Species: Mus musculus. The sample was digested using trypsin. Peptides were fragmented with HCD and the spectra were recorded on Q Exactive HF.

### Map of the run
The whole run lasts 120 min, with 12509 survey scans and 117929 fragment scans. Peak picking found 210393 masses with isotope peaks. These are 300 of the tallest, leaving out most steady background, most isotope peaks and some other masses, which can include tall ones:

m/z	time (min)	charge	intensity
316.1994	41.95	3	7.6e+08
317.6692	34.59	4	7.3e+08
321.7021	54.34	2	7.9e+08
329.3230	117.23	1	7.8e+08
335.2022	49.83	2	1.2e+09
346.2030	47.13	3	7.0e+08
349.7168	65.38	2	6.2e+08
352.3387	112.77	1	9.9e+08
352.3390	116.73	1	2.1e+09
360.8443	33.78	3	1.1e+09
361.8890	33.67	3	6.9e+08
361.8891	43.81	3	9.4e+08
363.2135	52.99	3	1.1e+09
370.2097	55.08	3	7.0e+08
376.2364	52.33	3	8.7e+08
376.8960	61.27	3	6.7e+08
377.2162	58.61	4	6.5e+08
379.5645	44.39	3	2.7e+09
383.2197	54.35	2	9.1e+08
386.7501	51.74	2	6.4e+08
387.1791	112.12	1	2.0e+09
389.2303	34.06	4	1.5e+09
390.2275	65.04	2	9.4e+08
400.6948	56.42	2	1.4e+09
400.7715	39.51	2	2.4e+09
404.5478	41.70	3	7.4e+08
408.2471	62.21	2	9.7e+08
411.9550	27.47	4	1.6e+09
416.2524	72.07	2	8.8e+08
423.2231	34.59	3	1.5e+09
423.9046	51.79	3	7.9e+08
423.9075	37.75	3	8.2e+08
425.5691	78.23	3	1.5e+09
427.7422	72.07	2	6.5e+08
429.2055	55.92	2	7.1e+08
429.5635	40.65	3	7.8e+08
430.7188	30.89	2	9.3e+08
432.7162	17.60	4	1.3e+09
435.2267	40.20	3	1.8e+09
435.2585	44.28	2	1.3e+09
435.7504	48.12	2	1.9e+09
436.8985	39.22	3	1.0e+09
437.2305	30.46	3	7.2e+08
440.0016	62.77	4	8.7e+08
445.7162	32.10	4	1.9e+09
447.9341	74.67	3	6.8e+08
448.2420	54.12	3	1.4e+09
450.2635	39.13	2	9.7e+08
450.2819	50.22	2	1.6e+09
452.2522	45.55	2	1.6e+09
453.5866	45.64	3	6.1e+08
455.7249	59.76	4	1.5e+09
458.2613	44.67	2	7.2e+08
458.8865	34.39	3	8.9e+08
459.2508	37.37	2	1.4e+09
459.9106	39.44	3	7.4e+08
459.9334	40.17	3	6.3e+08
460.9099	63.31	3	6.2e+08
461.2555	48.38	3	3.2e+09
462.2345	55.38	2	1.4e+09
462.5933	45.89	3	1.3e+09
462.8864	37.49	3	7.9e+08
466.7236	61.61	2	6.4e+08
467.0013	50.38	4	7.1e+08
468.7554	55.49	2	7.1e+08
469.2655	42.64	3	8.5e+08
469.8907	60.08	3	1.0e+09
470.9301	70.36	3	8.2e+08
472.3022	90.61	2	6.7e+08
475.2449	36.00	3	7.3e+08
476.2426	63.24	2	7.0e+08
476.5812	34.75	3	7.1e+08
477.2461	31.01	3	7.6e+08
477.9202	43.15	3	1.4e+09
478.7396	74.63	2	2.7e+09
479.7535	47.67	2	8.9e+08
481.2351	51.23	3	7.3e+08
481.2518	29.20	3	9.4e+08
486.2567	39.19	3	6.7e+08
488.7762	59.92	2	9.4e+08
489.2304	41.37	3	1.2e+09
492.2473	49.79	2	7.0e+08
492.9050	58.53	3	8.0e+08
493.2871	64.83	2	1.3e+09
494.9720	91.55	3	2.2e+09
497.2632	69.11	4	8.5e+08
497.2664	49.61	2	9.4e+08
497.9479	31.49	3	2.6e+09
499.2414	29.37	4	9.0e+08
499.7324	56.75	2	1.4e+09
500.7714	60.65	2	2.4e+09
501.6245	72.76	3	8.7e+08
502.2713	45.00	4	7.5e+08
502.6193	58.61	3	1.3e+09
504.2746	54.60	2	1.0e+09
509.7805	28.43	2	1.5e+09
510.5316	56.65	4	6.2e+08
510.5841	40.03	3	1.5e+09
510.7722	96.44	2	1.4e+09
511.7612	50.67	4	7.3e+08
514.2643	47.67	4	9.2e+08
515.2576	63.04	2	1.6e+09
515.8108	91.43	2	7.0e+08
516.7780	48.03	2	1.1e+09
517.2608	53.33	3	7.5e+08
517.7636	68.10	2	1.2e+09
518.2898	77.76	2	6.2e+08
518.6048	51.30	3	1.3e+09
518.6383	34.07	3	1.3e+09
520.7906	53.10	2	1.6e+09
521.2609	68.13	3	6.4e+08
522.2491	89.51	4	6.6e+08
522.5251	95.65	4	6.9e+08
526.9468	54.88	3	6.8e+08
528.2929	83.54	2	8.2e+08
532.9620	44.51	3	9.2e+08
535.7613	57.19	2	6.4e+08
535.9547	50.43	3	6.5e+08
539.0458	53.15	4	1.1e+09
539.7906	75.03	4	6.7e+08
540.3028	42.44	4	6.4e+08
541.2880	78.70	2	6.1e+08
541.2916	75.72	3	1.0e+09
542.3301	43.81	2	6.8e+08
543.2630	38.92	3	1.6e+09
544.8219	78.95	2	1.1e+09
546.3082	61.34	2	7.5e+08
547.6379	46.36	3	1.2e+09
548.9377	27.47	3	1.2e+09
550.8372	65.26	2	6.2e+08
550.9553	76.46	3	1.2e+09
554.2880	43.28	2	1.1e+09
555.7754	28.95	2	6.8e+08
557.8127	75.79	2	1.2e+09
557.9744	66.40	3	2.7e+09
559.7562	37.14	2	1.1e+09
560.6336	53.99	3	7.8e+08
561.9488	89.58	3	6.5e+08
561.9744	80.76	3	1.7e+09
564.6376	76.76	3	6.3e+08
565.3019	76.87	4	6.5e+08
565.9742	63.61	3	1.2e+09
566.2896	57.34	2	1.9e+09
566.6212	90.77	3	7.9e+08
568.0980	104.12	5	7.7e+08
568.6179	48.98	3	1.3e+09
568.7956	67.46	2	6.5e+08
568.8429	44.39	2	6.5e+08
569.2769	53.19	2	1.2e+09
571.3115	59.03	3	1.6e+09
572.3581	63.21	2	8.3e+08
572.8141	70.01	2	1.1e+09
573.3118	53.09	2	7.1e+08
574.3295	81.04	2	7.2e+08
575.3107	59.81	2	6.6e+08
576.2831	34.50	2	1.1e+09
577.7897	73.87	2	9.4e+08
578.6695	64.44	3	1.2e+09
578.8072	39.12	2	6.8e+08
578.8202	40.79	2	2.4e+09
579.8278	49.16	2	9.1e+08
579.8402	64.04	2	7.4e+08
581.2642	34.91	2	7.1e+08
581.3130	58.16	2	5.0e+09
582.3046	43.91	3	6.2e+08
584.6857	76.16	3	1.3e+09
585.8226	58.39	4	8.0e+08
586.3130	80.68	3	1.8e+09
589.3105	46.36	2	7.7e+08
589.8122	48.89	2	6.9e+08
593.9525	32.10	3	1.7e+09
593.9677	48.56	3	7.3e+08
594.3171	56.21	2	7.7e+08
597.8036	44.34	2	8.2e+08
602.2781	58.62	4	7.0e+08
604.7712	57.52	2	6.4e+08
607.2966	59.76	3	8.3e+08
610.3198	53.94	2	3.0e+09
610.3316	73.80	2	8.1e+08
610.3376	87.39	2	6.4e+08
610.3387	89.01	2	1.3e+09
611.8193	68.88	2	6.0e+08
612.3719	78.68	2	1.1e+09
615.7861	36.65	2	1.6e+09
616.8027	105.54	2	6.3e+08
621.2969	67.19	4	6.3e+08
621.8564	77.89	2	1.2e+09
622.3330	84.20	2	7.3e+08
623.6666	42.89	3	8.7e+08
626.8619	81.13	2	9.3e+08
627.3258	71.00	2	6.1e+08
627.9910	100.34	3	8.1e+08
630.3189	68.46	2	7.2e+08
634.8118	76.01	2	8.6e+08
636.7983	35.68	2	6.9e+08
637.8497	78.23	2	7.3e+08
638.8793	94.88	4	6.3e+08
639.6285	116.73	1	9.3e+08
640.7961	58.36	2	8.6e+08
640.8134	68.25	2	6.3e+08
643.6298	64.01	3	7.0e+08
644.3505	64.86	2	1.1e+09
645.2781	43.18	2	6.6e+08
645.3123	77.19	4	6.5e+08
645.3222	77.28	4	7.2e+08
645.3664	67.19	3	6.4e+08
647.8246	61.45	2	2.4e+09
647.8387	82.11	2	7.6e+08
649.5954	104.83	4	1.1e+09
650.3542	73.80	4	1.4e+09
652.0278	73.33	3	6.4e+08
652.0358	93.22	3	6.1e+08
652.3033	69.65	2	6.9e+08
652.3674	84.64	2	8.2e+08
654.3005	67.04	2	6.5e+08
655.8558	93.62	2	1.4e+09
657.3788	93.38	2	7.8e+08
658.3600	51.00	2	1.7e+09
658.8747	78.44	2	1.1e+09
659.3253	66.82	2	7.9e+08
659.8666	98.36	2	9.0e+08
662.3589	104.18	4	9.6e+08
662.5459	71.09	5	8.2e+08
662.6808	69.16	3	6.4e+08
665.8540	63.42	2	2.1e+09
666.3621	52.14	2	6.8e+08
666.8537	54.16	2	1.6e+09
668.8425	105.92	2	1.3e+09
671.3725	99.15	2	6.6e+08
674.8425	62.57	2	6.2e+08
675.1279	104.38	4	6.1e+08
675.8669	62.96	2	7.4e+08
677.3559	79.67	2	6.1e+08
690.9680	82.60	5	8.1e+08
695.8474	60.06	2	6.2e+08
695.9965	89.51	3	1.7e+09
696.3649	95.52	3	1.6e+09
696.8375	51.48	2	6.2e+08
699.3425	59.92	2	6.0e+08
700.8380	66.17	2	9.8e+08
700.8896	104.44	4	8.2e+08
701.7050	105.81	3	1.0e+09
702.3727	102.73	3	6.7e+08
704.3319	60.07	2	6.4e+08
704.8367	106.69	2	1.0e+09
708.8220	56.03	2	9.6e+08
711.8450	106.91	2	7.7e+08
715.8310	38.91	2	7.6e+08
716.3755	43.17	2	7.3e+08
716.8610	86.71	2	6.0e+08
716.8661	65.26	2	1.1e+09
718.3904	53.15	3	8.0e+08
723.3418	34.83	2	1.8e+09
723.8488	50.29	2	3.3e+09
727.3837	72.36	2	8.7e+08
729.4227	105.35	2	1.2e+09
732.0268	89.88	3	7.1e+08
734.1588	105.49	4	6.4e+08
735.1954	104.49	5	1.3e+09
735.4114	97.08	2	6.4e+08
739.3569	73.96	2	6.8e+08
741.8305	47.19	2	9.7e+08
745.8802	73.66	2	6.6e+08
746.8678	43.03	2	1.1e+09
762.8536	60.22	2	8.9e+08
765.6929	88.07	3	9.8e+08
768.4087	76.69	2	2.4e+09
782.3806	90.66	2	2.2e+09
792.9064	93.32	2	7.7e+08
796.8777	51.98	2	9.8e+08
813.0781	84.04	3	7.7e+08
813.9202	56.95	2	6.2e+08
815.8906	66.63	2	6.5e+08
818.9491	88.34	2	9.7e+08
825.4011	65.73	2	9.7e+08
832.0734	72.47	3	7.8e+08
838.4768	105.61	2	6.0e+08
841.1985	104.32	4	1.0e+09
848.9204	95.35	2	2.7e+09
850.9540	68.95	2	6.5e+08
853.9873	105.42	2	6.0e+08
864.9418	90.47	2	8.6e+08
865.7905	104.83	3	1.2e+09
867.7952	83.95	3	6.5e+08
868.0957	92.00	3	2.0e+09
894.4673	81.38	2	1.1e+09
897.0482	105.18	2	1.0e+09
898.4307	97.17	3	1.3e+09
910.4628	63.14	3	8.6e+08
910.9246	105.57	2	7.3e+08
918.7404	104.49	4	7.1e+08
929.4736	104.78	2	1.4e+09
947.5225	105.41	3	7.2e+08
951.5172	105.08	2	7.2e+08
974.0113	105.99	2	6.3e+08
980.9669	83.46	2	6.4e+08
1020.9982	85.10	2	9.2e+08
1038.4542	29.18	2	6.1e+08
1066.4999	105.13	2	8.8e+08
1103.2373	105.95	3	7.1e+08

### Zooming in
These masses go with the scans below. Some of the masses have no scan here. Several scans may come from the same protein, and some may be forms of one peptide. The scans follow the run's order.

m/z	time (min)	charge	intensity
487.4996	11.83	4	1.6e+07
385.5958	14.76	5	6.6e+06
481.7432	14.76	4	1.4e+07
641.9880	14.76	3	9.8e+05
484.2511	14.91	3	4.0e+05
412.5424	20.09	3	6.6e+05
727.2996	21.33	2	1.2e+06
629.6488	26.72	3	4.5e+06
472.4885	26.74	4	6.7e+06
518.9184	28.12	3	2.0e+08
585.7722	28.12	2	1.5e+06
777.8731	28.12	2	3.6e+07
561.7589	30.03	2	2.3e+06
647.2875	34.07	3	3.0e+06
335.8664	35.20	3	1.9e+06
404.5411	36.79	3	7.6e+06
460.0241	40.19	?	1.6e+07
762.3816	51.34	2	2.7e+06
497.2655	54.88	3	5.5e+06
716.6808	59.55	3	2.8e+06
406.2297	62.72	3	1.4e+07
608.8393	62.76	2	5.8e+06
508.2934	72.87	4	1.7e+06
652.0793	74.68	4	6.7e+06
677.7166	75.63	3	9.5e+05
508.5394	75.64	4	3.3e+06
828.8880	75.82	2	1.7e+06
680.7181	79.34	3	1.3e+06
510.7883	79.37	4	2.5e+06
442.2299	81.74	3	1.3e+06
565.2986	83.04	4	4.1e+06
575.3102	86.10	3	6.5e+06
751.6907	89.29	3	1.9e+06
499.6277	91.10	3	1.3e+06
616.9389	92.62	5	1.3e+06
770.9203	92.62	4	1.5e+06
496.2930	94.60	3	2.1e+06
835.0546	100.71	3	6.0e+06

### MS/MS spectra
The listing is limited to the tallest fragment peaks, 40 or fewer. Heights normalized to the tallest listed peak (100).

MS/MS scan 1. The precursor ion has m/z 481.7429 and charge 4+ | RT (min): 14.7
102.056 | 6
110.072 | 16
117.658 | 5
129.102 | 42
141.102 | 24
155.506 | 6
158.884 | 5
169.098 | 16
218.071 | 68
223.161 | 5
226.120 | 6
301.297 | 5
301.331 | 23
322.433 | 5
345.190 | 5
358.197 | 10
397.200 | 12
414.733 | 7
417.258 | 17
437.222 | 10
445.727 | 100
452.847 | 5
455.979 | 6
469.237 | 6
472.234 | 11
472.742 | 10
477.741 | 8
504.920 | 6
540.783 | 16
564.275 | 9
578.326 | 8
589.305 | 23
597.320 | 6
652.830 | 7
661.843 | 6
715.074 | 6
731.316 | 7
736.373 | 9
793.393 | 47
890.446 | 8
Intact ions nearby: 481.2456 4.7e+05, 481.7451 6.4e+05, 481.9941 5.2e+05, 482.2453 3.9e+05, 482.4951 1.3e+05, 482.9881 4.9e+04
Leading candidate: SKEEQELHDIHSTRSK
Confidence: 90%
What each peak is: y1-H2O 129.102; y9(2+) 540.783; immonium H 110.072; y6(2+) 358.197; b14(3+) 564.275; y5 578.326; y11-H2O(2+) 652.830; y7(2+) 414.733; b6 731.316; y10(2+) 597.320; immonium E 102.056; y11(2+) 661.843

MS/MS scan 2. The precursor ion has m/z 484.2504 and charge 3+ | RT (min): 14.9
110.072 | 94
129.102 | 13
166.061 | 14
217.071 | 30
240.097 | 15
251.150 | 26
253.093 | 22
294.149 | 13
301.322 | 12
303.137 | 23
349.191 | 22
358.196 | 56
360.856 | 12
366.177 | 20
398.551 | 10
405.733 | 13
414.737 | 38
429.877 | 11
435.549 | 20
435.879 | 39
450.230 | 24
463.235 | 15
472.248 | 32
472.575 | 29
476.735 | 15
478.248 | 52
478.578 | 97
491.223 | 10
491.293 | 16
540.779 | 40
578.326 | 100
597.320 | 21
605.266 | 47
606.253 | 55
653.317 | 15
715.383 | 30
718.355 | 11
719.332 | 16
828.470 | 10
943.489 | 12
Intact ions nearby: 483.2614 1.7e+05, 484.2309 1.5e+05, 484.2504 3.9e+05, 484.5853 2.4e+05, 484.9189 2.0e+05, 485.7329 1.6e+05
Compared with scan 1, this peptide measures about 473.21 Da lighter. The peaks in common include scan 1's y5, y6(2+), y7(2+), y9(2+) and y10(2+).
Leading candidate: QELHDIHSTRSK
Confidence: 99%
What each peak is: y5 578.326; prec-NH3(3+) 478.578; immonium H 110.072; y6(2+) 358.196; b5-NH3 606.253; prec-H2O(3+) 478.248; b5-H2O 605.266; y9(2+) 540.779; y7(2+) 414.737; y8(2+) 472.248; y6 715.383; internal-LH 251.150; b5-H2O(2+) 303.137; internal-HD 253.093; y6-H2O(2+) 349.191; y10(2+) 597.320; internal-LHD 366.177; y4 491.293; b6-NH3 719.332; b2-H2O 240.097; y1-H2O 129.102; y7-H2O(2+) 405.733; y8 943.489; y9(3+) 360.856; b6-H2O 718.355; y7 828.470; b4-NH3 491.223; y10(3+) 398.551

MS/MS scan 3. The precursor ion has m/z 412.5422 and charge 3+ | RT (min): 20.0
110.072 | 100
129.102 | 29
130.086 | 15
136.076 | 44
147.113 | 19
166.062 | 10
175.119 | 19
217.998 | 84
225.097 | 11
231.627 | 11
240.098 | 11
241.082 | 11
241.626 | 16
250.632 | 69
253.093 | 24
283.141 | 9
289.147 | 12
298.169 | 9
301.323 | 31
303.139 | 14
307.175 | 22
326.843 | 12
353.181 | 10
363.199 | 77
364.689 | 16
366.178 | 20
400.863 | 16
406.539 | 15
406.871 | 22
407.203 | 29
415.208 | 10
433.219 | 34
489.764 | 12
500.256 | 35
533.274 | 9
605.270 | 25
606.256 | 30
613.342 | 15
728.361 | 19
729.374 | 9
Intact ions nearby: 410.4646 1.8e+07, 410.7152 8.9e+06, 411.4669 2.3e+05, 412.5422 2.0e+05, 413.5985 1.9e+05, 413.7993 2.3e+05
Compared with scan 2, this peptide measures about 215.12 Da lighter. Moved by the same mass, divided by the ion's charge: scan 2's y5 to 363.199 (y3 here), y6 to 500.256 (y4 here), y6(2+) to 250.632 (y4(2+) here), y7 to 613.342 (y5 here), y7(2+) to 307.175 (y5(2+) here).
Leading candidate: QELHDIHSTR
Confidence: 99%
What each peak is: immonium H 110.072; y3 363.199; y4(2+) 250.632; y4 500.256; y7(2+) 433.219; b5-NH3 606.256; prec-NH3(3+) iso1 407.203; b5-H2O 605.270; internal-HD 253.093; y5(2+) 307.175; prec-NH3(3+) 406.871; internal-LHD 366.178; y1 175.119; y4-H2O(2+) 241.626; y6(2+) 364.689; prec-H2O(3+) 406.539; y5 613.342; b5-H2O(2+) 303.139; y7(3+) 289.147; y8(2+) 489.764; y8(3+) 326.843; internal-HS 225.097; b2-NH3 241.082; b2-H2O 240.098; b3-H2O 353.181; y5-H2O(2+) 298.169

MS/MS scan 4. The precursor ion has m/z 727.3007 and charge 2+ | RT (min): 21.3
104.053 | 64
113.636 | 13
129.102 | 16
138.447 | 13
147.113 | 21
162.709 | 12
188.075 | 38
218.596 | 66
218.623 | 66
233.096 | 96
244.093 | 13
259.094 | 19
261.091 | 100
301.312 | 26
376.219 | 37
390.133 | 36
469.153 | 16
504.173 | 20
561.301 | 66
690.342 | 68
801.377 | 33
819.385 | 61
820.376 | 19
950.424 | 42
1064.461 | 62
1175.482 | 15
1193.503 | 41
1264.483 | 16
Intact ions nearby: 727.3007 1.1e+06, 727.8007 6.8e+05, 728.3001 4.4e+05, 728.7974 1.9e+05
Leading candidate: MEENMEEGQTQK
Confidence: 99%
What each peak is: b2 261.091; a2 233.096; y6 690.342; y5 561.301; immonium M 104.053; y9 1064.461; y7 819.385; y8 950.424; y10 1193.503; y3 376.219; b3 390.133; y7-H2O 801.377; y1 147.113; b4 504.173; internal-EE 259.094; y1-H2O 129.102; internal-EN 244.093

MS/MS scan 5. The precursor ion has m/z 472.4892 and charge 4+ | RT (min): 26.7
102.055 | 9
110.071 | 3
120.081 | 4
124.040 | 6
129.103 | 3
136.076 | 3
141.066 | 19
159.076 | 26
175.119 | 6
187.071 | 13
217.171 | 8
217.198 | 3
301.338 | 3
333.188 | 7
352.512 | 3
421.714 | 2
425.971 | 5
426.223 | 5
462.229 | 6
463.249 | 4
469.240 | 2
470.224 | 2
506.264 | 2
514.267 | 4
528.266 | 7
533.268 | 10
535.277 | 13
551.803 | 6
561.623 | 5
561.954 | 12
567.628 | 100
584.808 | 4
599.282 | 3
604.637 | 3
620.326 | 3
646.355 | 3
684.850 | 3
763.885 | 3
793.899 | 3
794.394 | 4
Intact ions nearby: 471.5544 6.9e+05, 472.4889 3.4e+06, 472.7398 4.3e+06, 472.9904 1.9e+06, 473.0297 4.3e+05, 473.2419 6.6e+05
Leading candidate: GEPSERESRNVLAESAR
Confidence: 99%
What each peak is: y15(3+) 567.628; a2 159.076; y14(3+) 535.277; b2 187.071; y5 533.268; immonium E 102.055; y3 333.188; y10(2+) 551.803; y1 175.119; y4 462.229; y15(4+) 425.971; y15(4+) iso1 426.223; y12(3+) 463.249; y14-NH3(2+) iso1 794.394; y6 646.355; y14-NH3(2+) 793.899; internal-PSERE 599.282; y13(3+) 506.264

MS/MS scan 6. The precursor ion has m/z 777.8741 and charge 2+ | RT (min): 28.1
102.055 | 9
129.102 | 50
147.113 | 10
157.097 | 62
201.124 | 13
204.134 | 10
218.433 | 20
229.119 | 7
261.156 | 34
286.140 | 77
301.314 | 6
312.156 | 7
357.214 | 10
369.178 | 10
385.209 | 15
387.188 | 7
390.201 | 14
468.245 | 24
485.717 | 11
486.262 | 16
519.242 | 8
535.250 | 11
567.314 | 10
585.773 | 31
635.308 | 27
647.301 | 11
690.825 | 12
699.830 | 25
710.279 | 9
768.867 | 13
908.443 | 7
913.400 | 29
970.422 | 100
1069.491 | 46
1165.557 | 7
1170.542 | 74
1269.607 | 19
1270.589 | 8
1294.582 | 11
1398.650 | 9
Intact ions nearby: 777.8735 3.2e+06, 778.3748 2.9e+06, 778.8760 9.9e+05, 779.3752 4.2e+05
Leading candidate: GVEVTVGHEQEEGGK
Confidence: 99%
What each peak is: y9 970.422; b3 286.140; y11 1170.542; b2 157.097; a2 129.102; y10 1069.491; y3 261.156; y11(2+) 585.773; y8 913.400; y12(2+) 635.308; y13(2+) 699.830; b5-H2O 468.245; y12 1269.607; b4 385.209; y4 390.201; internal-VT 201.124; prec-H2O(2+) 768.867; y13-H2O(2+) 690.825; y10(2+) 535.250; y6 647.301; y9(2+) 485.717; b12 1294.582; y2 204.134; b6-H2O 567.314; a4 357.214; y1 147.113; immonium E 102.055; y13 1398.650; y5 519.242; b11 1165.557; internal-VE 229.119; b9 908.443

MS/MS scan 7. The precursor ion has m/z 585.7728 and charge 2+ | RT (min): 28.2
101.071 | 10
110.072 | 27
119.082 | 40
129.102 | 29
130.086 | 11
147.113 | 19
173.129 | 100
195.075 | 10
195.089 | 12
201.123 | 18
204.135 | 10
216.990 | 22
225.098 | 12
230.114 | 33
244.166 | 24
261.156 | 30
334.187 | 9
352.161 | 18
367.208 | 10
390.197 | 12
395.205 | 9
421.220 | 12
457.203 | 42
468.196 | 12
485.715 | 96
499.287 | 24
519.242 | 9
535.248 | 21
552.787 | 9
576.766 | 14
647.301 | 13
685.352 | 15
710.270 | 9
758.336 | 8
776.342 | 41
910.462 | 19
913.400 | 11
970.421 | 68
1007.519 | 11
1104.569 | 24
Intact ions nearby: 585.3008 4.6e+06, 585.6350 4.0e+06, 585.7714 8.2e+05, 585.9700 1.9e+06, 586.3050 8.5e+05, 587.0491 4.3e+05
Against scan 6, the neutral mass is about 384.20 Da lighter. The two peak together, so the shorter may have broken off the longer in the ion source. The peaks in common include that scan's y3, y4, y5, y6, y8, y9, y9(2+) and y10(2+).
Leading candidate: TVGHEQEEGGK
Confidence: 99%
What each peak is: a2 173.129; y9(2+) 485.715; y9 970.421; y8(2+) 457.203; y7 776.342; y3 261.156; y1-H2O 129.102; immonium H 110.072; y10(2+) 535.248; y1 147.113; b2 201.123; prec-H2O(2+) 576.766; y6 647.301; internal-GH 195.089; y4 390.197; y1-NH3 130.086; y8 913.400; a4 367.208; y2 204.135; immonium Q 101.071; b4 395.205; y5 519.242; y7-H2O 758.336

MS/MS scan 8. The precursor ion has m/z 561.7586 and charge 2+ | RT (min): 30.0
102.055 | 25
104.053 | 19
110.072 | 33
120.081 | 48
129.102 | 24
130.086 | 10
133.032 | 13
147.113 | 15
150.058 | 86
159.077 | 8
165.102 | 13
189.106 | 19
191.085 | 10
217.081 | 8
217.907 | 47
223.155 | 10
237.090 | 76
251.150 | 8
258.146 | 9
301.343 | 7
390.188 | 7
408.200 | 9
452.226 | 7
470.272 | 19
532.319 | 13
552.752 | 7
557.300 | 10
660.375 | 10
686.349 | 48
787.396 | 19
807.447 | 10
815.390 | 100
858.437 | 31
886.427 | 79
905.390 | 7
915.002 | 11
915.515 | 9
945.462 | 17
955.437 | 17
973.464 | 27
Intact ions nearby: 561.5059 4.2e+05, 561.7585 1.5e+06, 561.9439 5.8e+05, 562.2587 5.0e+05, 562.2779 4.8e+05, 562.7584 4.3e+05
Leading candidate: RLAESEEASM
Confidence: 99%
What each peak is: b7 815.390; y1 150.058; b8 886.427; y2 237.090; b6 686.349; a8 858.437; b9 973.464; immonium E 102.055; immonium M 104.053; a7 787.396; b4 470.272; a9 945.462; b5 557.300; b7(2+) 408.200; internal-AS 159.077; internal-ES 217.081; prec-H2O(2+) 552.752

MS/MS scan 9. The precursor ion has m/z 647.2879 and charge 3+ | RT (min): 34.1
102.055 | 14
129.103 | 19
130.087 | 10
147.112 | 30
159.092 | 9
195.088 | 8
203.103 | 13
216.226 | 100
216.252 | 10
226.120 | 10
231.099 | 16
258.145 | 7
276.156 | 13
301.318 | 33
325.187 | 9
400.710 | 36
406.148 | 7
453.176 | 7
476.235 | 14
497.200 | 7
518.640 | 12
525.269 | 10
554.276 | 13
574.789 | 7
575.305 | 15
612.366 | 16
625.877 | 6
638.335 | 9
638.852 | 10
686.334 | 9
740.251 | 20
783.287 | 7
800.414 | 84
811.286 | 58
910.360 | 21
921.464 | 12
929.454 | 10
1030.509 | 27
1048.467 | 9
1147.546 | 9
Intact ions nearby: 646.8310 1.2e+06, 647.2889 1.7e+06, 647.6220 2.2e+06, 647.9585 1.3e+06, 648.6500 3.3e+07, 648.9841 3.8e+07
Leading candidate: GHEEN(deam)GDAVTEPQVAEEK
Confidence: 95%
What each peak is: y7 800.414; b8 811.286; y7(2+) 400.710; y1 147.112; y9 1030.509; b9 910.360; b7 740.251; y1-H2O 129.103; internal-TE 231.099; y5 575.305; y4 476.235; immonium E 102.055; y2 276.156; y3(2+) 203.103; internal-PQ 226.120; internal-PQVAE 525.269; y1-NH3 130.087; y8 929.454; internal-PQV 325.187; y6-NH3 686.334; b2 195.088; b4 453.176; b8(2+) 406.148; b10-H2O(2+) 497.200; y2-H2O 258.145

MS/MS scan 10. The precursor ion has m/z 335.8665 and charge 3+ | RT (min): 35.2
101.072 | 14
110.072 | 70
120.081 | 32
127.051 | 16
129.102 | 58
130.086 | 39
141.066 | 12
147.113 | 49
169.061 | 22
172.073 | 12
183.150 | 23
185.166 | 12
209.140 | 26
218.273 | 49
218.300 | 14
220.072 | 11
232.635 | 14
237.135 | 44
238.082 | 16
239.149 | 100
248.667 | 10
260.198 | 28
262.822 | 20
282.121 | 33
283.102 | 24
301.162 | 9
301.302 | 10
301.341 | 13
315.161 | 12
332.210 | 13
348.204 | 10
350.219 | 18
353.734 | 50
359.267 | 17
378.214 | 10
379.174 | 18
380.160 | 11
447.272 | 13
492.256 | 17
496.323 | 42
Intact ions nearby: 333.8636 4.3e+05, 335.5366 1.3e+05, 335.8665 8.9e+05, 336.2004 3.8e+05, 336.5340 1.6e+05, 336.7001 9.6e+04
Leading candidate: QGNPIHVLK
Confidence: 99%
What each peak is: immonium H 110.072; y1-H2O 129.102; y6(2+) 353.734; y1 147.113; internal-HV 237.135; y4 496.323; y1-NH3 130.086; b3-H2O 282.121; y2 260.198; internal-HV-CO 209.140; b3-NH3 283.102; b2-NH3 169.061; internal-IHV 350.219; b4-H2O 379.174; y3 359.267; b5-H2O 492.256; a1 101.072; internal-PIHV 447.272; b6-H2O(2+) 315.161; internal-GN 172.073; b4-NH3 380.160; internal-PIH 348.204; y4(2+) 248.667

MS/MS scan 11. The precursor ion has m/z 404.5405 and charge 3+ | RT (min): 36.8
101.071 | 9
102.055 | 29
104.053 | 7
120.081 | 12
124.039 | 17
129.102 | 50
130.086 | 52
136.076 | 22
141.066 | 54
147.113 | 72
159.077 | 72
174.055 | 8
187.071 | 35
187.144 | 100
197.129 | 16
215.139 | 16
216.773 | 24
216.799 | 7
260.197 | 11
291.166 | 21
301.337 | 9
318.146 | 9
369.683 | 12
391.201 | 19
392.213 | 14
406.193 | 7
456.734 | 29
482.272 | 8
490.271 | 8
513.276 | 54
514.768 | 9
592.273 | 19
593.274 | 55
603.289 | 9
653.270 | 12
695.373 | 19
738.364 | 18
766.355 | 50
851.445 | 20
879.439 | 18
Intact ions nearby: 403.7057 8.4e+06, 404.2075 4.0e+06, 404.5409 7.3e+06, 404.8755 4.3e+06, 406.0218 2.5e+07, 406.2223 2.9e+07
Leading candidate: GEIERCTYIK
Confidence: 99%
What each peak is: y1 147.113; a2 159.077; y8(2+) 513.276; y1-NH3 130.086; y1-H2O 129.102; b2 187.071; y7(2+) 456.734; immonium E 102.055; immonium Y 136.076; y6(2+) 392.213; y2 260.197

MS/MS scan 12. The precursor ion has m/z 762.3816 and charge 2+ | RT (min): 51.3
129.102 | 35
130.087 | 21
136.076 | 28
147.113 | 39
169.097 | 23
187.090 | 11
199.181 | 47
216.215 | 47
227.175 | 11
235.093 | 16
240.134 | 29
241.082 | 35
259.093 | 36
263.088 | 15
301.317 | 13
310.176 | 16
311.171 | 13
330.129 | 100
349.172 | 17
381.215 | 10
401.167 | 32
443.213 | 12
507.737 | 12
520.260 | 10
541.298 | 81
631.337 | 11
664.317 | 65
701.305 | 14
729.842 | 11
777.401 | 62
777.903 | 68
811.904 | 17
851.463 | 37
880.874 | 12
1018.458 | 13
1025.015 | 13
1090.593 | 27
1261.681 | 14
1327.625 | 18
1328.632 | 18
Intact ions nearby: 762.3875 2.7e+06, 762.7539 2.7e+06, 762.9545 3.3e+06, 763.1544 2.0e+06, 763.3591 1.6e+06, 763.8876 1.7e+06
Leading candidate: MMASGLTERVVSDK
Confidence: 60%
What each peak is: y1 147.113; y1-H2O 129.102; y1-NH3 130.087; y3 349.172; a2 235.093; b2 263.088; y12 1261.681; y12(2+) 631.337

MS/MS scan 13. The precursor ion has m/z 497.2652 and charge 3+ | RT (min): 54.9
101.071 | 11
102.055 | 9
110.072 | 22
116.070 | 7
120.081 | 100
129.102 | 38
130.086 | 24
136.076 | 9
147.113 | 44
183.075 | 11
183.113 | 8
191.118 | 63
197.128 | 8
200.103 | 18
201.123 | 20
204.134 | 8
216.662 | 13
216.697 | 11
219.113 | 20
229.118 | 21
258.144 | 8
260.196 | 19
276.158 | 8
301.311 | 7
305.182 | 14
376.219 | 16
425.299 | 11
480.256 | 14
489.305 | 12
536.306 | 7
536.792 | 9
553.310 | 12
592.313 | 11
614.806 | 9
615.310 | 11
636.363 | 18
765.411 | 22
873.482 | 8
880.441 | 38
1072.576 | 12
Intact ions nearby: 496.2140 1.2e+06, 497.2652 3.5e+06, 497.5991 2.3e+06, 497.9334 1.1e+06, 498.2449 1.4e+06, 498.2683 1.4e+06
Leading candidate: AFAQAQSHIFIEK
Confidence: 99%
What each peak is: immonium F 120.081; a2 191.118; y1 147.113; y1-H2O 129.102; y1-NH3 130.086; immonium H 110.072; b2 219.113; internal-AQ 200.103; y9 1072.576; immonium Q 101.071; y10-NH3(2+) 592.313; immonium E 102.055; y9(2+) 536.792; y2 276.158; y7 873.482; y2-H2O 258.144; y4 536.306

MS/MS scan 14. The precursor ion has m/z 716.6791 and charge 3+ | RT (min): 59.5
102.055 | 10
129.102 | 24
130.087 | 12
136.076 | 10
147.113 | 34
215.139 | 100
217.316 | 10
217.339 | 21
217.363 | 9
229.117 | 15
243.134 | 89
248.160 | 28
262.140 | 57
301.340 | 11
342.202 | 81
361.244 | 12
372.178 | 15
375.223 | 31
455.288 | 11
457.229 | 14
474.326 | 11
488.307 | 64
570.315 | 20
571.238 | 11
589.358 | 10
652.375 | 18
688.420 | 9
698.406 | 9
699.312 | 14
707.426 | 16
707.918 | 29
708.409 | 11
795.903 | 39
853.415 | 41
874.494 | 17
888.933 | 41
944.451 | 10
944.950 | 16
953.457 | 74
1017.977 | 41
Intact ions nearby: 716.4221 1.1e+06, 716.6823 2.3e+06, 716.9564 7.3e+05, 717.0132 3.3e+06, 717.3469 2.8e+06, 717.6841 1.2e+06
Leading candidate: IEEAN(deam)GRETTGDGEVDLLTK
Confidence: 98%
What each peak is: a2 215.139; b2 243.134; internal-DLL 342.202; y18(2+) 953.457; y19(2+) 1017.977; y17(2+) 888.933; y16(2+) 853.415; y15(2+) 795.903; y1 147.113; y2 248.160; y1-H2O 129.102; y8 874.494; y18-NH3(2+) 944.950; internal-EV 229.117; b3 372.178; internal-EVDL 457.229; y3 361.244; y1-NH3 130.087; y4 474.326; y18-H2O(2+) 944.451; immonium E 102.055; y5 589.358; y6 688.420

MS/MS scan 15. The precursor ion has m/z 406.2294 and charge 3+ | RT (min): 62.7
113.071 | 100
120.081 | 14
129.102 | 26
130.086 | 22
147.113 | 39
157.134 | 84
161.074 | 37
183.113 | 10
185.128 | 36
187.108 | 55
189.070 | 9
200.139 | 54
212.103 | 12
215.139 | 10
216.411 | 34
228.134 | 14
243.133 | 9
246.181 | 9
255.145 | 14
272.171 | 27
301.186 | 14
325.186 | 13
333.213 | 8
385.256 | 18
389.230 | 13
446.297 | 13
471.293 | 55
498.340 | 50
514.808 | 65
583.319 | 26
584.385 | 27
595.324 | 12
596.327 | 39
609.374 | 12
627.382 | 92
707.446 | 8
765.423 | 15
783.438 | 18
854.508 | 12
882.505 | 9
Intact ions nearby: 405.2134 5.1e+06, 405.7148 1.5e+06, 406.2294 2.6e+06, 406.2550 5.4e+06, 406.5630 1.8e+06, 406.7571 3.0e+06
Leading candidate: GMPRLTDLSVK
Confidence: 99%
What each peak is: y9(2+) 514.808; y1 147.113; a2 161.074; y1-H2O 129.102; y1-NH3 130.086; y4 446.297; y4-NH3(2+) 215.139; y2 246.181; b2 189.070; y3 333.213

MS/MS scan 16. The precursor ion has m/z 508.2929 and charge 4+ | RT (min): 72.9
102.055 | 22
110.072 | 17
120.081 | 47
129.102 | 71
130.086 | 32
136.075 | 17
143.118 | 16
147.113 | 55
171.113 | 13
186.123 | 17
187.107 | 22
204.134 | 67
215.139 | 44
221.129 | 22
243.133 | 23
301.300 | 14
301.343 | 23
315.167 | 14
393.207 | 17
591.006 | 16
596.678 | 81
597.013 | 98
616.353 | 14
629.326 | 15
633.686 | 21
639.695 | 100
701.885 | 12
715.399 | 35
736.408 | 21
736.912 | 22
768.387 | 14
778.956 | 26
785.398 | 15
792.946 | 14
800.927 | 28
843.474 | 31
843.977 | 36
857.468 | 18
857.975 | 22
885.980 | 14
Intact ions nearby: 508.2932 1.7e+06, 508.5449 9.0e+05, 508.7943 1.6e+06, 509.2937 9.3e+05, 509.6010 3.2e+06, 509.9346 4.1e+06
Leading candidate: LELNSGRRYGLIGLNGIGK
Confidence: 90%
What each peak is: y18(3+) 639.695; y17(3+) iso1 597.013; y17(3+) 596.678; y1-H2O 129.102; y2 204.134; y1 147.113; a2 215.139; b13(2+) 715.399; y1-NH3 130.086; b2 243.133; y2-NH3 187.107; b16(2+) iso1 857.975; immonium E 102.055; b16(2+) 857.468; immonium Y 136.075; y2-H2O 186.123; internal-GL-CO 143.118; internal-LNS 315.167; internal-GL 171.113

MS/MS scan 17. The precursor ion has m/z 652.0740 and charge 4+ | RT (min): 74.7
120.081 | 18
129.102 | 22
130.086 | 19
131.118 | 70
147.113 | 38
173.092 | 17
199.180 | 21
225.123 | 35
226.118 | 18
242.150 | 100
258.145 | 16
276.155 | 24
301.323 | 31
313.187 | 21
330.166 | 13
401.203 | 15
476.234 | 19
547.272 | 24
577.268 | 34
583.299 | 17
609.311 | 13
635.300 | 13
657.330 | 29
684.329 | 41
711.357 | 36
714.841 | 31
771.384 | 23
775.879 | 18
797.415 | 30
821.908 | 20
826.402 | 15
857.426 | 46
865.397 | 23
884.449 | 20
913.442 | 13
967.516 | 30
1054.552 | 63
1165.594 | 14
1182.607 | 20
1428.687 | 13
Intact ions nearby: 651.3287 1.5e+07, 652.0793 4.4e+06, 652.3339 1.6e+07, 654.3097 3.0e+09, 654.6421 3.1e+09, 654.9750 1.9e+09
Leading candidate: QRPRKGHEENGDAVTEPQVAEEK via the M+1 peak
Confidence: 45%
Alternative assignments: QRPRKGHEEN(deam)GDAVTEPQVAEEK 10%
Deamidation and a 13C precursor both add about 1 Da.
What each peak is (first sequence): y1 147.113; y2 276.155; y1-H2O 129.102; y11-H2O 1182.607; y4 476.234; y1-NH3 130.086; y2-H2O 258.145

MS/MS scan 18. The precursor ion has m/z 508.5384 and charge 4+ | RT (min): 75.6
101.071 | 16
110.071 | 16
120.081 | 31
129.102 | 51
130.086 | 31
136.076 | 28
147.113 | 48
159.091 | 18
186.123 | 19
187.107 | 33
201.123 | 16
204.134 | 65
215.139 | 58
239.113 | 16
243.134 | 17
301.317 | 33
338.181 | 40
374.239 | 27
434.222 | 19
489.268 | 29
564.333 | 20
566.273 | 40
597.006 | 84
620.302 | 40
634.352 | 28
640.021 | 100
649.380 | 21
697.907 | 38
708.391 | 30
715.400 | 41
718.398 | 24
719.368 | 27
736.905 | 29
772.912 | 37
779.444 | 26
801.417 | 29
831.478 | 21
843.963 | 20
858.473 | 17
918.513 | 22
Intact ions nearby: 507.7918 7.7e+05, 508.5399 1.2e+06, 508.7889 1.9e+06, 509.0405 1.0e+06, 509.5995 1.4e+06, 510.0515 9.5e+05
Compared with scan 16, the neutral mass is about 0.98 Da heavier. Recurring here: scan 16's b2, b13(2+), y1 and y2. Moved by the same mass, divided by the ion's charge: scan 16's y17(3+) to 597.006, y18(3+) to 640.021.
Leading candidate: LELNSGRRYGLIGLN(deam)GIGK
Confidence: 90%
What each peak is: y18(3+) 640.021; y17(3+) 597.006; y2 204.134; a2 215.139; y1-H2O 129.102; y1 147.113; b13(2+) 715.400; y2-NH3 187.107; y1-NH3 130.086; y5 489.268; immonium Y 136.076; y4 374.239; y2-H2O 186.123; b2 243.134

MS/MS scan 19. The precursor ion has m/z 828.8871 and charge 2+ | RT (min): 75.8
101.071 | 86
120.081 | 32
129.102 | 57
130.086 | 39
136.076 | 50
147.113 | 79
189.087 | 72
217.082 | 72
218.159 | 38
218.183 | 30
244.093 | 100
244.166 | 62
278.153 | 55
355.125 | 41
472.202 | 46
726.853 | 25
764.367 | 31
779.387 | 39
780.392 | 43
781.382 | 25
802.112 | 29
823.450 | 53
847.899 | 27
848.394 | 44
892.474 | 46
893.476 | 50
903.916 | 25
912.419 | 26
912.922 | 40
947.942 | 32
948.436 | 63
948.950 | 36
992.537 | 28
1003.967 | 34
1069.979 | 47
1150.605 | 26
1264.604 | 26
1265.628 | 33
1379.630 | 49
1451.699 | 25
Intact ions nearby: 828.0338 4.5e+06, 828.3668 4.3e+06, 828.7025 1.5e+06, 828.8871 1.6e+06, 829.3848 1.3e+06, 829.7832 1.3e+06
Leading candidate: GAYSLSIRDWDDMK
Confidence: 60%
What each peak is: a2 101.071; y1 147.113; y1-H2O 129.102; y2 278.153; immonium Y 136.076; b12 1379.630; y1-NH3 130.086; b11 1264.604

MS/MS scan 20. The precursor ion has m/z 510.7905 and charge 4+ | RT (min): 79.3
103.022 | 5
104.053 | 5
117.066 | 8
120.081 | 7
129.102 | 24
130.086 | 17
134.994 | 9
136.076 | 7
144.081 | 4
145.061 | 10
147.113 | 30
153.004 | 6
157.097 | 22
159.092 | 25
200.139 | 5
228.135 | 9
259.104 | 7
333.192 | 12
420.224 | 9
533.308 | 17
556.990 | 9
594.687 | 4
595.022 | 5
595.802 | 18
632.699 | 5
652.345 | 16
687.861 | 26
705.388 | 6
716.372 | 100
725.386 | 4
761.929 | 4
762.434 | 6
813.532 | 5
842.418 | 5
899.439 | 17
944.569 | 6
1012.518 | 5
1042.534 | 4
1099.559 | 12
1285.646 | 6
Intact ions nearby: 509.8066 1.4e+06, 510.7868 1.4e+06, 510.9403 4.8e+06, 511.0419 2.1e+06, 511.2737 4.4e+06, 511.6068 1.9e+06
Leading candidate: SGNITARDPAIMGLRNILK
Confidence: 90%
What each peak is: y1 147.113; y1-H2O 129.102; y1-NH3 130.086; b2 145.061; y15(3+) 556.990; a2 117.066; b3 259.104; y8 944.569; y16(3+) iso1 595.022; y7 813.532; y17(3+) 632.699; immonium M 104.053; y16(3+) 594.687

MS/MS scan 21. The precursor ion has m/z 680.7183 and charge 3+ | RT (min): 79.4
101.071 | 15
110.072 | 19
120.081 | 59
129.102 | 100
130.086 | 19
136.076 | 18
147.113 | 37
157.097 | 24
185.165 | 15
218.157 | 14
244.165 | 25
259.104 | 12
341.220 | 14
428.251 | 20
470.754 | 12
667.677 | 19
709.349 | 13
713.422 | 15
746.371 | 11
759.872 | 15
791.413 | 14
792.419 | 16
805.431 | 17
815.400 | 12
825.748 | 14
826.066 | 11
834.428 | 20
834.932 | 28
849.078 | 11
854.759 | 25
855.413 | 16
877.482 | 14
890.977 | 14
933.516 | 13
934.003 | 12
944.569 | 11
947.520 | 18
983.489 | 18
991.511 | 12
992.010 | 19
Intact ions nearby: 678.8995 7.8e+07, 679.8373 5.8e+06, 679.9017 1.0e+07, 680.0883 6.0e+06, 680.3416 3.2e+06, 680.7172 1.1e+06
The same neutral mass as scan 20, at another charge and at about the same time. Recurring here: that scan's b3, y1 and y8.
Leading candidate: SGNITARDPAIMGLRNILK
Confidence: 90%
What each peak is: y1-H2O 129.102; y1 147.113; b16(2+) iso1 834.932; y4(2+) 244.165; b16(2+) 834.428; y1-NH3 130.086; b18(2+) 947.520; b10 983.489; b17(2+) 890.977; internal-NIL 341.220; b3 259.104; b8 815.400; y8 944.569

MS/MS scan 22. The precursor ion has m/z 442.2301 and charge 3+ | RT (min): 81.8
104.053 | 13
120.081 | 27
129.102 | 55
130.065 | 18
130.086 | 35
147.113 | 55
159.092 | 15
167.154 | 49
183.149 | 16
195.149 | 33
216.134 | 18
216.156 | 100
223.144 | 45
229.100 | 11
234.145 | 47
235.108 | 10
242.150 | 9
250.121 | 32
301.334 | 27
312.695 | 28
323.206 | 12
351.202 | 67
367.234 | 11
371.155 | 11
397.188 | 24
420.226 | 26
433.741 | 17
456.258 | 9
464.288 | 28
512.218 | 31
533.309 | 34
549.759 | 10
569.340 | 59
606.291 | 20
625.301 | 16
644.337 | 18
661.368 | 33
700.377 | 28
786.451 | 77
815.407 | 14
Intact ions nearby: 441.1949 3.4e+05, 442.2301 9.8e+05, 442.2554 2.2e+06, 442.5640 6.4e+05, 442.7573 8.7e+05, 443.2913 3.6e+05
Leading candidate: LLRADMLDFCK
Confidence: 99%
What each peak is: b5 569.340; y1 147.113; y1-H2O 129.102; y1-NH3 130.086; y2 250.121; y4 512.218; b6 700.377; immonium F 120.081; y3 397.188; y10(2+) 606.291; y5 625.301; immonium M 104.053; y9(2+) 549.759; internal-LRAD 456.258

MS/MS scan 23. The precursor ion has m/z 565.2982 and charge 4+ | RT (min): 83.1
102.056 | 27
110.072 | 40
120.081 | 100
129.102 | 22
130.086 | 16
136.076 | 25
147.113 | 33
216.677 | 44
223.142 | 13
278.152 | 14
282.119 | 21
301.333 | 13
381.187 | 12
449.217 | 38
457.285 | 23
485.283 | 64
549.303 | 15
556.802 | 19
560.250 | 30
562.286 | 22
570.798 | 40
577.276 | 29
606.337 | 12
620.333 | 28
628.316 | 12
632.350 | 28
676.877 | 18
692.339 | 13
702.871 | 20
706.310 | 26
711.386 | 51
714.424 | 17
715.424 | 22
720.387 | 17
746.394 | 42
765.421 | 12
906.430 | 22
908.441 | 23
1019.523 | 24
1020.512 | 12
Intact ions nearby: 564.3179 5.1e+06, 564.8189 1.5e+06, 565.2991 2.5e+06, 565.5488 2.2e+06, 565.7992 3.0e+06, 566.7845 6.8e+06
Leading candidate: ARGSIFNLGSHVLSLEQGNMK
Confidence: 99%
What each peak is: immonium F 120.081; b5 485.283; b14-H2O(2+) 711.386; b7 746.394; b11(2+) 570.798; immonium H 110.072; y4 449.217; y1 147.113; y5-NH3 560.250; y5 577.276; b6 632.350; b12(2+) 620.333; immonium E 102.056; y9 1019.523; a5 457.285; b11-NH3(2+) 562.286; y1-H2O 129.102; y8 906.430; internal-GSH 282.119; b13(2+) 676.877; b14(2+) 720.387; y1-NH3 130.086; y2 278.152; internal-GSHV 381.187

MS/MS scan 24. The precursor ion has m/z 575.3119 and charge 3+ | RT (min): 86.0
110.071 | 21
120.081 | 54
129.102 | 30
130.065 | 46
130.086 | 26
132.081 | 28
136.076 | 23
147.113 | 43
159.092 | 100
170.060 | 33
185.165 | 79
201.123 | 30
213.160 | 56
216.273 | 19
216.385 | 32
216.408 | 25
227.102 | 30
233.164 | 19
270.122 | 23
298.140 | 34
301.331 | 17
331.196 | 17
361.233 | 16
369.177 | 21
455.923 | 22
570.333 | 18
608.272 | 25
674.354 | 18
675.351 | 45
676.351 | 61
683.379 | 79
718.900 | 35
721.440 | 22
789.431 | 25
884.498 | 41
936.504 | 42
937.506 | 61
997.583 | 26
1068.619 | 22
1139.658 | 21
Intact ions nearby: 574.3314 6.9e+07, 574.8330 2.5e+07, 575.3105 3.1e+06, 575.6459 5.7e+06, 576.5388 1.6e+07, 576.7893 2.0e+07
Leading candidate: WTAPEAALYGRFTIK
Confidence: 99%
What each peak is: immonium W 159.092; y12(2+) 683.379; immonium F 120.081; y1 147.113; y7 884.498; y13(2+) 718.900; internal-APE 298.140; y1-H2O 129.102; y1-NH3 130.086; y8 997.583; b2-H2O 270.122; immonium Y 136.076; y12(3+) 455.923; y9 1068.619; y6 721.440; internal-APEA 369.177; y10 1139.658; y10(2+) 570.333

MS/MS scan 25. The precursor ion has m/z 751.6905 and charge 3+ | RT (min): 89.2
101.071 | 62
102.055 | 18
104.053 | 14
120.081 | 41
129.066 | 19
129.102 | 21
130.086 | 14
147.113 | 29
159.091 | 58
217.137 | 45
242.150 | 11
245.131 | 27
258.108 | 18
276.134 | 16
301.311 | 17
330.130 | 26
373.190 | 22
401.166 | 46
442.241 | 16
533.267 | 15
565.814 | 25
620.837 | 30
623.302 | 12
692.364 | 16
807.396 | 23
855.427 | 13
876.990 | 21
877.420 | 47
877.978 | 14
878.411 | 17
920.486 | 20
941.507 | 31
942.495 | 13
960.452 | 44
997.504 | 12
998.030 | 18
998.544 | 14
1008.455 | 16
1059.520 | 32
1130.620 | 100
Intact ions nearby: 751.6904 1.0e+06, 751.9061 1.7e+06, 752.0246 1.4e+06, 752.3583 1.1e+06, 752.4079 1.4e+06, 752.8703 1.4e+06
Leading candidate: RLGN(deam)GQFGEVWMGTWNGNTK
Confidence: 85%
What each peak is: immonium Q 101.071; immonium W 159.091; y8 877.420; b9 960.452; immonium F 120.081; b10 1059.520; y1 147.113; y1-H2O 129.102; immonium E 102.055; b4 442.241; y9 1008.455; y5 533.267; immonium M 104.053; y1-NH3 130.086; b11(2+) 623.302

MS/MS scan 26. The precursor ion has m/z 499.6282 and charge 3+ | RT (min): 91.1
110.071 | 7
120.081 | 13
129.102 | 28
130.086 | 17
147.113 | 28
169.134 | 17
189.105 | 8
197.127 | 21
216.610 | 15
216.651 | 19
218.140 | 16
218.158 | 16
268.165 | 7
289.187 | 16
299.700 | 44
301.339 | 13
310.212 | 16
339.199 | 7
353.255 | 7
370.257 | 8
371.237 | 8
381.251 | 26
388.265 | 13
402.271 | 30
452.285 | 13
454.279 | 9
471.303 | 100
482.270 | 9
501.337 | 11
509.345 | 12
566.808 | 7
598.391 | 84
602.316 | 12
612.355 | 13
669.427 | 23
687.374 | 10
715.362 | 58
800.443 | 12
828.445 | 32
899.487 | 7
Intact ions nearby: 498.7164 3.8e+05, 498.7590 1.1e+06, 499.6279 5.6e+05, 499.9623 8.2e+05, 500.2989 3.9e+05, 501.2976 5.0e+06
Leading candidate: KPIGLCCIAPVLAAK
Confidence: 99%
What each peak is: y6 598.391; b7 715.362; y6(2+) 299.700; b8 828.445; y4 402.271; y1 147.113; y1-H2O 129.102; internal-PIGL 381.251; y7 669.427; internal-PV 197.127; internal-PV-CO 169.134; y1-NH3 130.086; internal-PVL 310.212; y3 289.187; b6 612.355; internal-PVLAA 452.285; b5 509.345; y5 501.337; b9 899.487; internal-PIG 268.165

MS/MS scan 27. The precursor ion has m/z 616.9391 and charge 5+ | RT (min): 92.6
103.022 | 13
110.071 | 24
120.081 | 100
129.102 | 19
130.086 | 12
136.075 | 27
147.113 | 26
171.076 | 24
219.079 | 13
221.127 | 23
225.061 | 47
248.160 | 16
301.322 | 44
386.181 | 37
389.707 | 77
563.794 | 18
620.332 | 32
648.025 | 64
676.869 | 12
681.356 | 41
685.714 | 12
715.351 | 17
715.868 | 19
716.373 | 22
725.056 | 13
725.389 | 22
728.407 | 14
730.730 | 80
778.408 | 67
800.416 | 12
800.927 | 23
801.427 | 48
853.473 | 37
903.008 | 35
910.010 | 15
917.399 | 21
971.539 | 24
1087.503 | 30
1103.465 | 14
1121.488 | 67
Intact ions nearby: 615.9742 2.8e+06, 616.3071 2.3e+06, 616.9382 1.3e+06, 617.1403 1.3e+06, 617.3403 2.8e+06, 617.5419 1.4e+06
Leading candidate: TFHVNSGNRLLLQEVRLPDLPGNYVTK
Confidence: 90%
What each peak is: immonium F 120.081; b19(3+) 730.730; y7(2+) 389.707; y7 778.408; y6 681.356; b3 386.181; b11(2+) 620.332; immonium Y 136.075; y1 147.113; immonium H 110.071; a2 221.127; y1-H2O 129.102; b10(2+) 563.794; y2 248.160; b12(2+) 676.869; y1-NH3 130.086

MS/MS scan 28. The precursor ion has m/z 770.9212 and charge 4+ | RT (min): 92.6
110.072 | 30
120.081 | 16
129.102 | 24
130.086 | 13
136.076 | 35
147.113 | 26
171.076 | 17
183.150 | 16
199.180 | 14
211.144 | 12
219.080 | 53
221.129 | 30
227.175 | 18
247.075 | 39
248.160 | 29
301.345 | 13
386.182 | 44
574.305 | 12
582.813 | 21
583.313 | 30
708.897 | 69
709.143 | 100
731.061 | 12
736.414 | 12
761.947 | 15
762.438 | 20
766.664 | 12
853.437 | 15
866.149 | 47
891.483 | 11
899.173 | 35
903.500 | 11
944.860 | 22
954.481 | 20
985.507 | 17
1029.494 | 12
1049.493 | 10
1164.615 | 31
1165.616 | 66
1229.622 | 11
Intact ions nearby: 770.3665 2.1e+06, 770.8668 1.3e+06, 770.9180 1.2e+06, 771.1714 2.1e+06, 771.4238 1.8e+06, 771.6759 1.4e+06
The same neutral mass as scan 27, in a different charge state and at about the same time. The peaks in common include scan 27's b3, y1 and y2.
Leading candidate: TFHVNSGNRLLLQEVRLPDLPGNYVTK
Confidence: 90%
What each peak is: y25(4+) iso1 709.143; y25(4+) 708.897; y23(3+) 866.149; b3 386.182; y24(3+) 899.173; immonium Y 136.076; immonium H 110.072; a2 221.129; y2 248.160; y1 147.113; y1-H2O 129.102; y25(3+) 944.860; immonium F 120.081; y1-NH3 130.086; y13(2+) 736.414; prec-NH3(4+) 766.664; y8 891.483

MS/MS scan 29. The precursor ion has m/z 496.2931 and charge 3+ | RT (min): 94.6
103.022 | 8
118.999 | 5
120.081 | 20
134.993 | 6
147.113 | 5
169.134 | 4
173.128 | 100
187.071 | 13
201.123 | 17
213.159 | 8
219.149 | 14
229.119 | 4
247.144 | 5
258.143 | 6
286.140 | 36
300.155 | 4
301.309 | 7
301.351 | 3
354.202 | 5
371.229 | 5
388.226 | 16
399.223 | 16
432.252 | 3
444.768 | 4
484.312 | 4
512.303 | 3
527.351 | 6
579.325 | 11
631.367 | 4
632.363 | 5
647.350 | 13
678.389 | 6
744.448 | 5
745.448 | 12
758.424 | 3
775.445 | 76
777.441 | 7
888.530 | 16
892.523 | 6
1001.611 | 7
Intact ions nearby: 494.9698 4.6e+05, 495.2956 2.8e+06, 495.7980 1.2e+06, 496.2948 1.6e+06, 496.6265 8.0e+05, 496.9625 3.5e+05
Leading candidate: SLGEVLLPVFERK
Confidence: 99%
What each peak is: a2 173.128; y6 775.445; internal-GEV 286.140; immonium F 120.081; b2 201.123; y6(2+) 388.226; internal-LGEV 399.223; y7 888.530; internal-VF-CO 219.149; internal-GE 187.071; y4 579.325; internal-VL 213.159; y8 1001.611; y5 678.389; b3 258.143; internal-VF 247.144; y1 147.113; internal-LGE 300.155; y7(2+) 444.768; internal-EV 229.119; y6-NH3 758.424; y3 432.252

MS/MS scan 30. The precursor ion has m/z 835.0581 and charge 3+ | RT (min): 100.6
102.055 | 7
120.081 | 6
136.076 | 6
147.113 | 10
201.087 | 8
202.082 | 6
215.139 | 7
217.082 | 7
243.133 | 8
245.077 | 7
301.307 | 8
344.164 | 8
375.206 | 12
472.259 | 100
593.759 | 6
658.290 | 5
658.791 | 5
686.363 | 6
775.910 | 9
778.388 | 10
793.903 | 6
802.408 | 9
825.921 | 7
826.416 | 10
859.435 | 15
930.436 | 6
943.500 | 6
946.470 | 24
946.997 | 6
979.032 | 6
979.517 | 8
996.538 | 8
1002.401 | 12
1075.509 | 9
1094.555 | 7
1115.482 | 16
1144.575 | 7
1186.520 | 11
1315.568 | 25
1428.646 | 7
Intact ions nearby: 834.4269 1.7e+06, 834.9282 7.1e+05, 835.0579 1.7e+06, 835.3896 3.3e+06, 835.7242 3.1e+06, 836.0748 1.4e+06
Leading candidate: DEDDEERIIAELESGGSSVPPMK
Confidence: 99%
What each peak is: y4 472.259; b11 1315.568; y10 946.470; b9 1115.482; y9 859.435; b8 1002.401; y3 375.206; b10 1186.520; y1 147.113; y8 802.408; y11 1075.509; internal-EL 243.133; internal-AE 201.087; a2 217.082; b12 1428.646; internal-EL-CO 215.139; immonium E 102.055; b2 245.077; b10(2+) 593.759; internal-SGG 202.082; b11(2+) iso1 658.791; b11(2+) 658.290

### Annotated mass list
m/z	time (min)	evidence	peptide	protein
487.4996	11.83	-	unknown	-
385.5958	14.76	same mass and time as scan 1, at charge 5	SKEEQELHDIHSTRSK	Gpm6a
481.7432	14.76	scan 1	SKEEQELHDIHSTRSK	Gpm6a
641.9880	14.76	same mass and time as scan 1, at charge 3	SKEEQELHDIHSTRSK	Gpm6a
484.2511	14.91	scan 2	QELHDIHSTRSK	Gpm6a
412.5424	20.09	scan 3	QELHDIHSTR	Gpm6a
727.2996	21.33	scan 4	MEENMEEGQTQK	Gpm6a
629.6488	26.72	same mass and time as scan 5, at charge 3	GEPSERESRNVLAESAR	Gatd3
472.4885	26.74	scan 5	GEPSERESRNVLAESAR	Gatd3
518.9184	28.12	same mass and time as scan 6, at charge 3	GVEVTVGHEQEEGGK	Gatd3
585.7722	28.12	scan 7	TVGHEQEEGGK	Gatd3
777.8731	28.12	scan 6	GVEVTVGHEQEEGGK	Gatd3
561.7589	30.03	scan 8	RLAESEEASM	Psmd10
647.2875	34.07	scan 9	GHEEN(deam)GDAVTEPQVAEEK	Abcf2
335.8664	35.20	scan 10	QGNPIHVLK	Aamp
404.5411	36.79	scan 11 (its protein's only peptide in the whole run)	GEIERCTYIK	Tmem178b (rests on one peptide)
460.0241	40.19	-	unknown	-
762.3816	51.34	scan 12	MMASGLTERVVSDK (uncertain)	Abcf2, if the peptide is right
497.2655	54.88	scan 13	AFAQAQSHIFIEK	Pzp
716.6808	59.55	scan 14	IEEAN(deam)GRETTGDGEVDLLTK	Abcf2
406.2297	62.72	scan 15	GMPRLTDLSVK	Fyn
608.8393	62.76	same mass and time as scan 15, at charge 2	GMPRLTDLSVK	Fyn
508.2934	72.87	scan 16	LELNSGRRYGLIGLNGIGK	Abcf2
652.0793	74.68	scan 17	QRPRKGHEENGDAVTEPQVAEEK via the M+1 peak (only a guess)	Abcf2, if the peptide is right
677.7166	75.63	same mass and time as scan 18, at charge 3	LELNSGRRYGLIGLN(deam)GIGK	Abcf2
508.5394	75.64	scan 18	LELNSGRRYGLIGLN(deam)GIGK	Abcf2
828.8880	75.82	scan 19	GAYSLSIRDWDDMK (uncertain)	Fyn, if the peptide is right
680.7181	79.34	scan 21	SGNITARDPAIMGLRNILK	Ferry3
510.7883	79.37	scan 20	SGNITARDPAIMGLRNILK	Ferry3
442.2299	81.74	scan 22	LLRADMLDFCK	Ferry3
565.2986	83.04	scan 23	ARGSIFNLGSHVLSLEQGNMK	Pzp
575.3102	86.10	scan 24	WTAPEAALYGRFTIK	Fyn (or a close relative)
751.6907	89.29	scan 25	RLGN(deam)GQFGEVWMGTWNGNTK	Fyn
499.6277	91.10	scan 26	KPIGLCCIAPVLAAK	Gatd3
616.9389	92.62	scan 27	TFHVNSGNRLLLQEVRLPDLPGNYVTK	Pzp
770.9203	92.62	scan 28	TFHVNSGNRLLLQEVRLPDLPGNYVTK	Pzp
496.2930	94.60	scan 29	SLGEVLLPVFERK	Plekhg5
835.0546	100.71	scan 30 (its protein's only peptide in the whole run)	DEDDEERIIAELESGGSSVPPMK	Srcin1 (rests on one peptide)

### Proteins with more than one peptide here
- Scans 1, 2, 3 and 4: 4 peptides of Neuronal membrane glycoprotein M6-a (Gpm6a, P35802). These scans cover residues 1-12 and 256-271 of its 278 residues.
- Scans 5, 6, 7 and 26: 4 peptides of Glutamine amidotransferase-like class 1 domain-containing protein 3, mitochondrial (Gatd3, Q9D172). These scans cover residues 93-109, 169-183 and 187-201 of its 266 residues.
- Scans 9, 14, 16 and 18: 3 peptides of ATP-binding cassette sub-family F member 2 (Abcf2, Q99LE6). These scans cover residues 26-63 and 111-129 of its 628 residues. Scans 12 and 17 may belong here too.
- Scans 13, 23, 27 and 28: 3 peptides of Pregnancy zone protein (Pzp, Q61838). These scans cover residues 500-520, 1061-1073 and 1307-1333 of its 1495 residues.
- Scans 15, 24 and 25: 3 peptides of Tyrosine-protein kinase Fyn (Fyn, P39688). These scans cover residues 249-259, 276-295 and 432-446 of its 537 residues. 1 of the peptides could also come from a close relative. Scan 19 may belong here too.
- Scans 20, 21 and 22: 2 peptides of FERRY endosomal RAB5 effector complex subunit 3 (Ferry3, Q91YN0). These scans cover residues 290-300 and 440-458 of its 552 residues.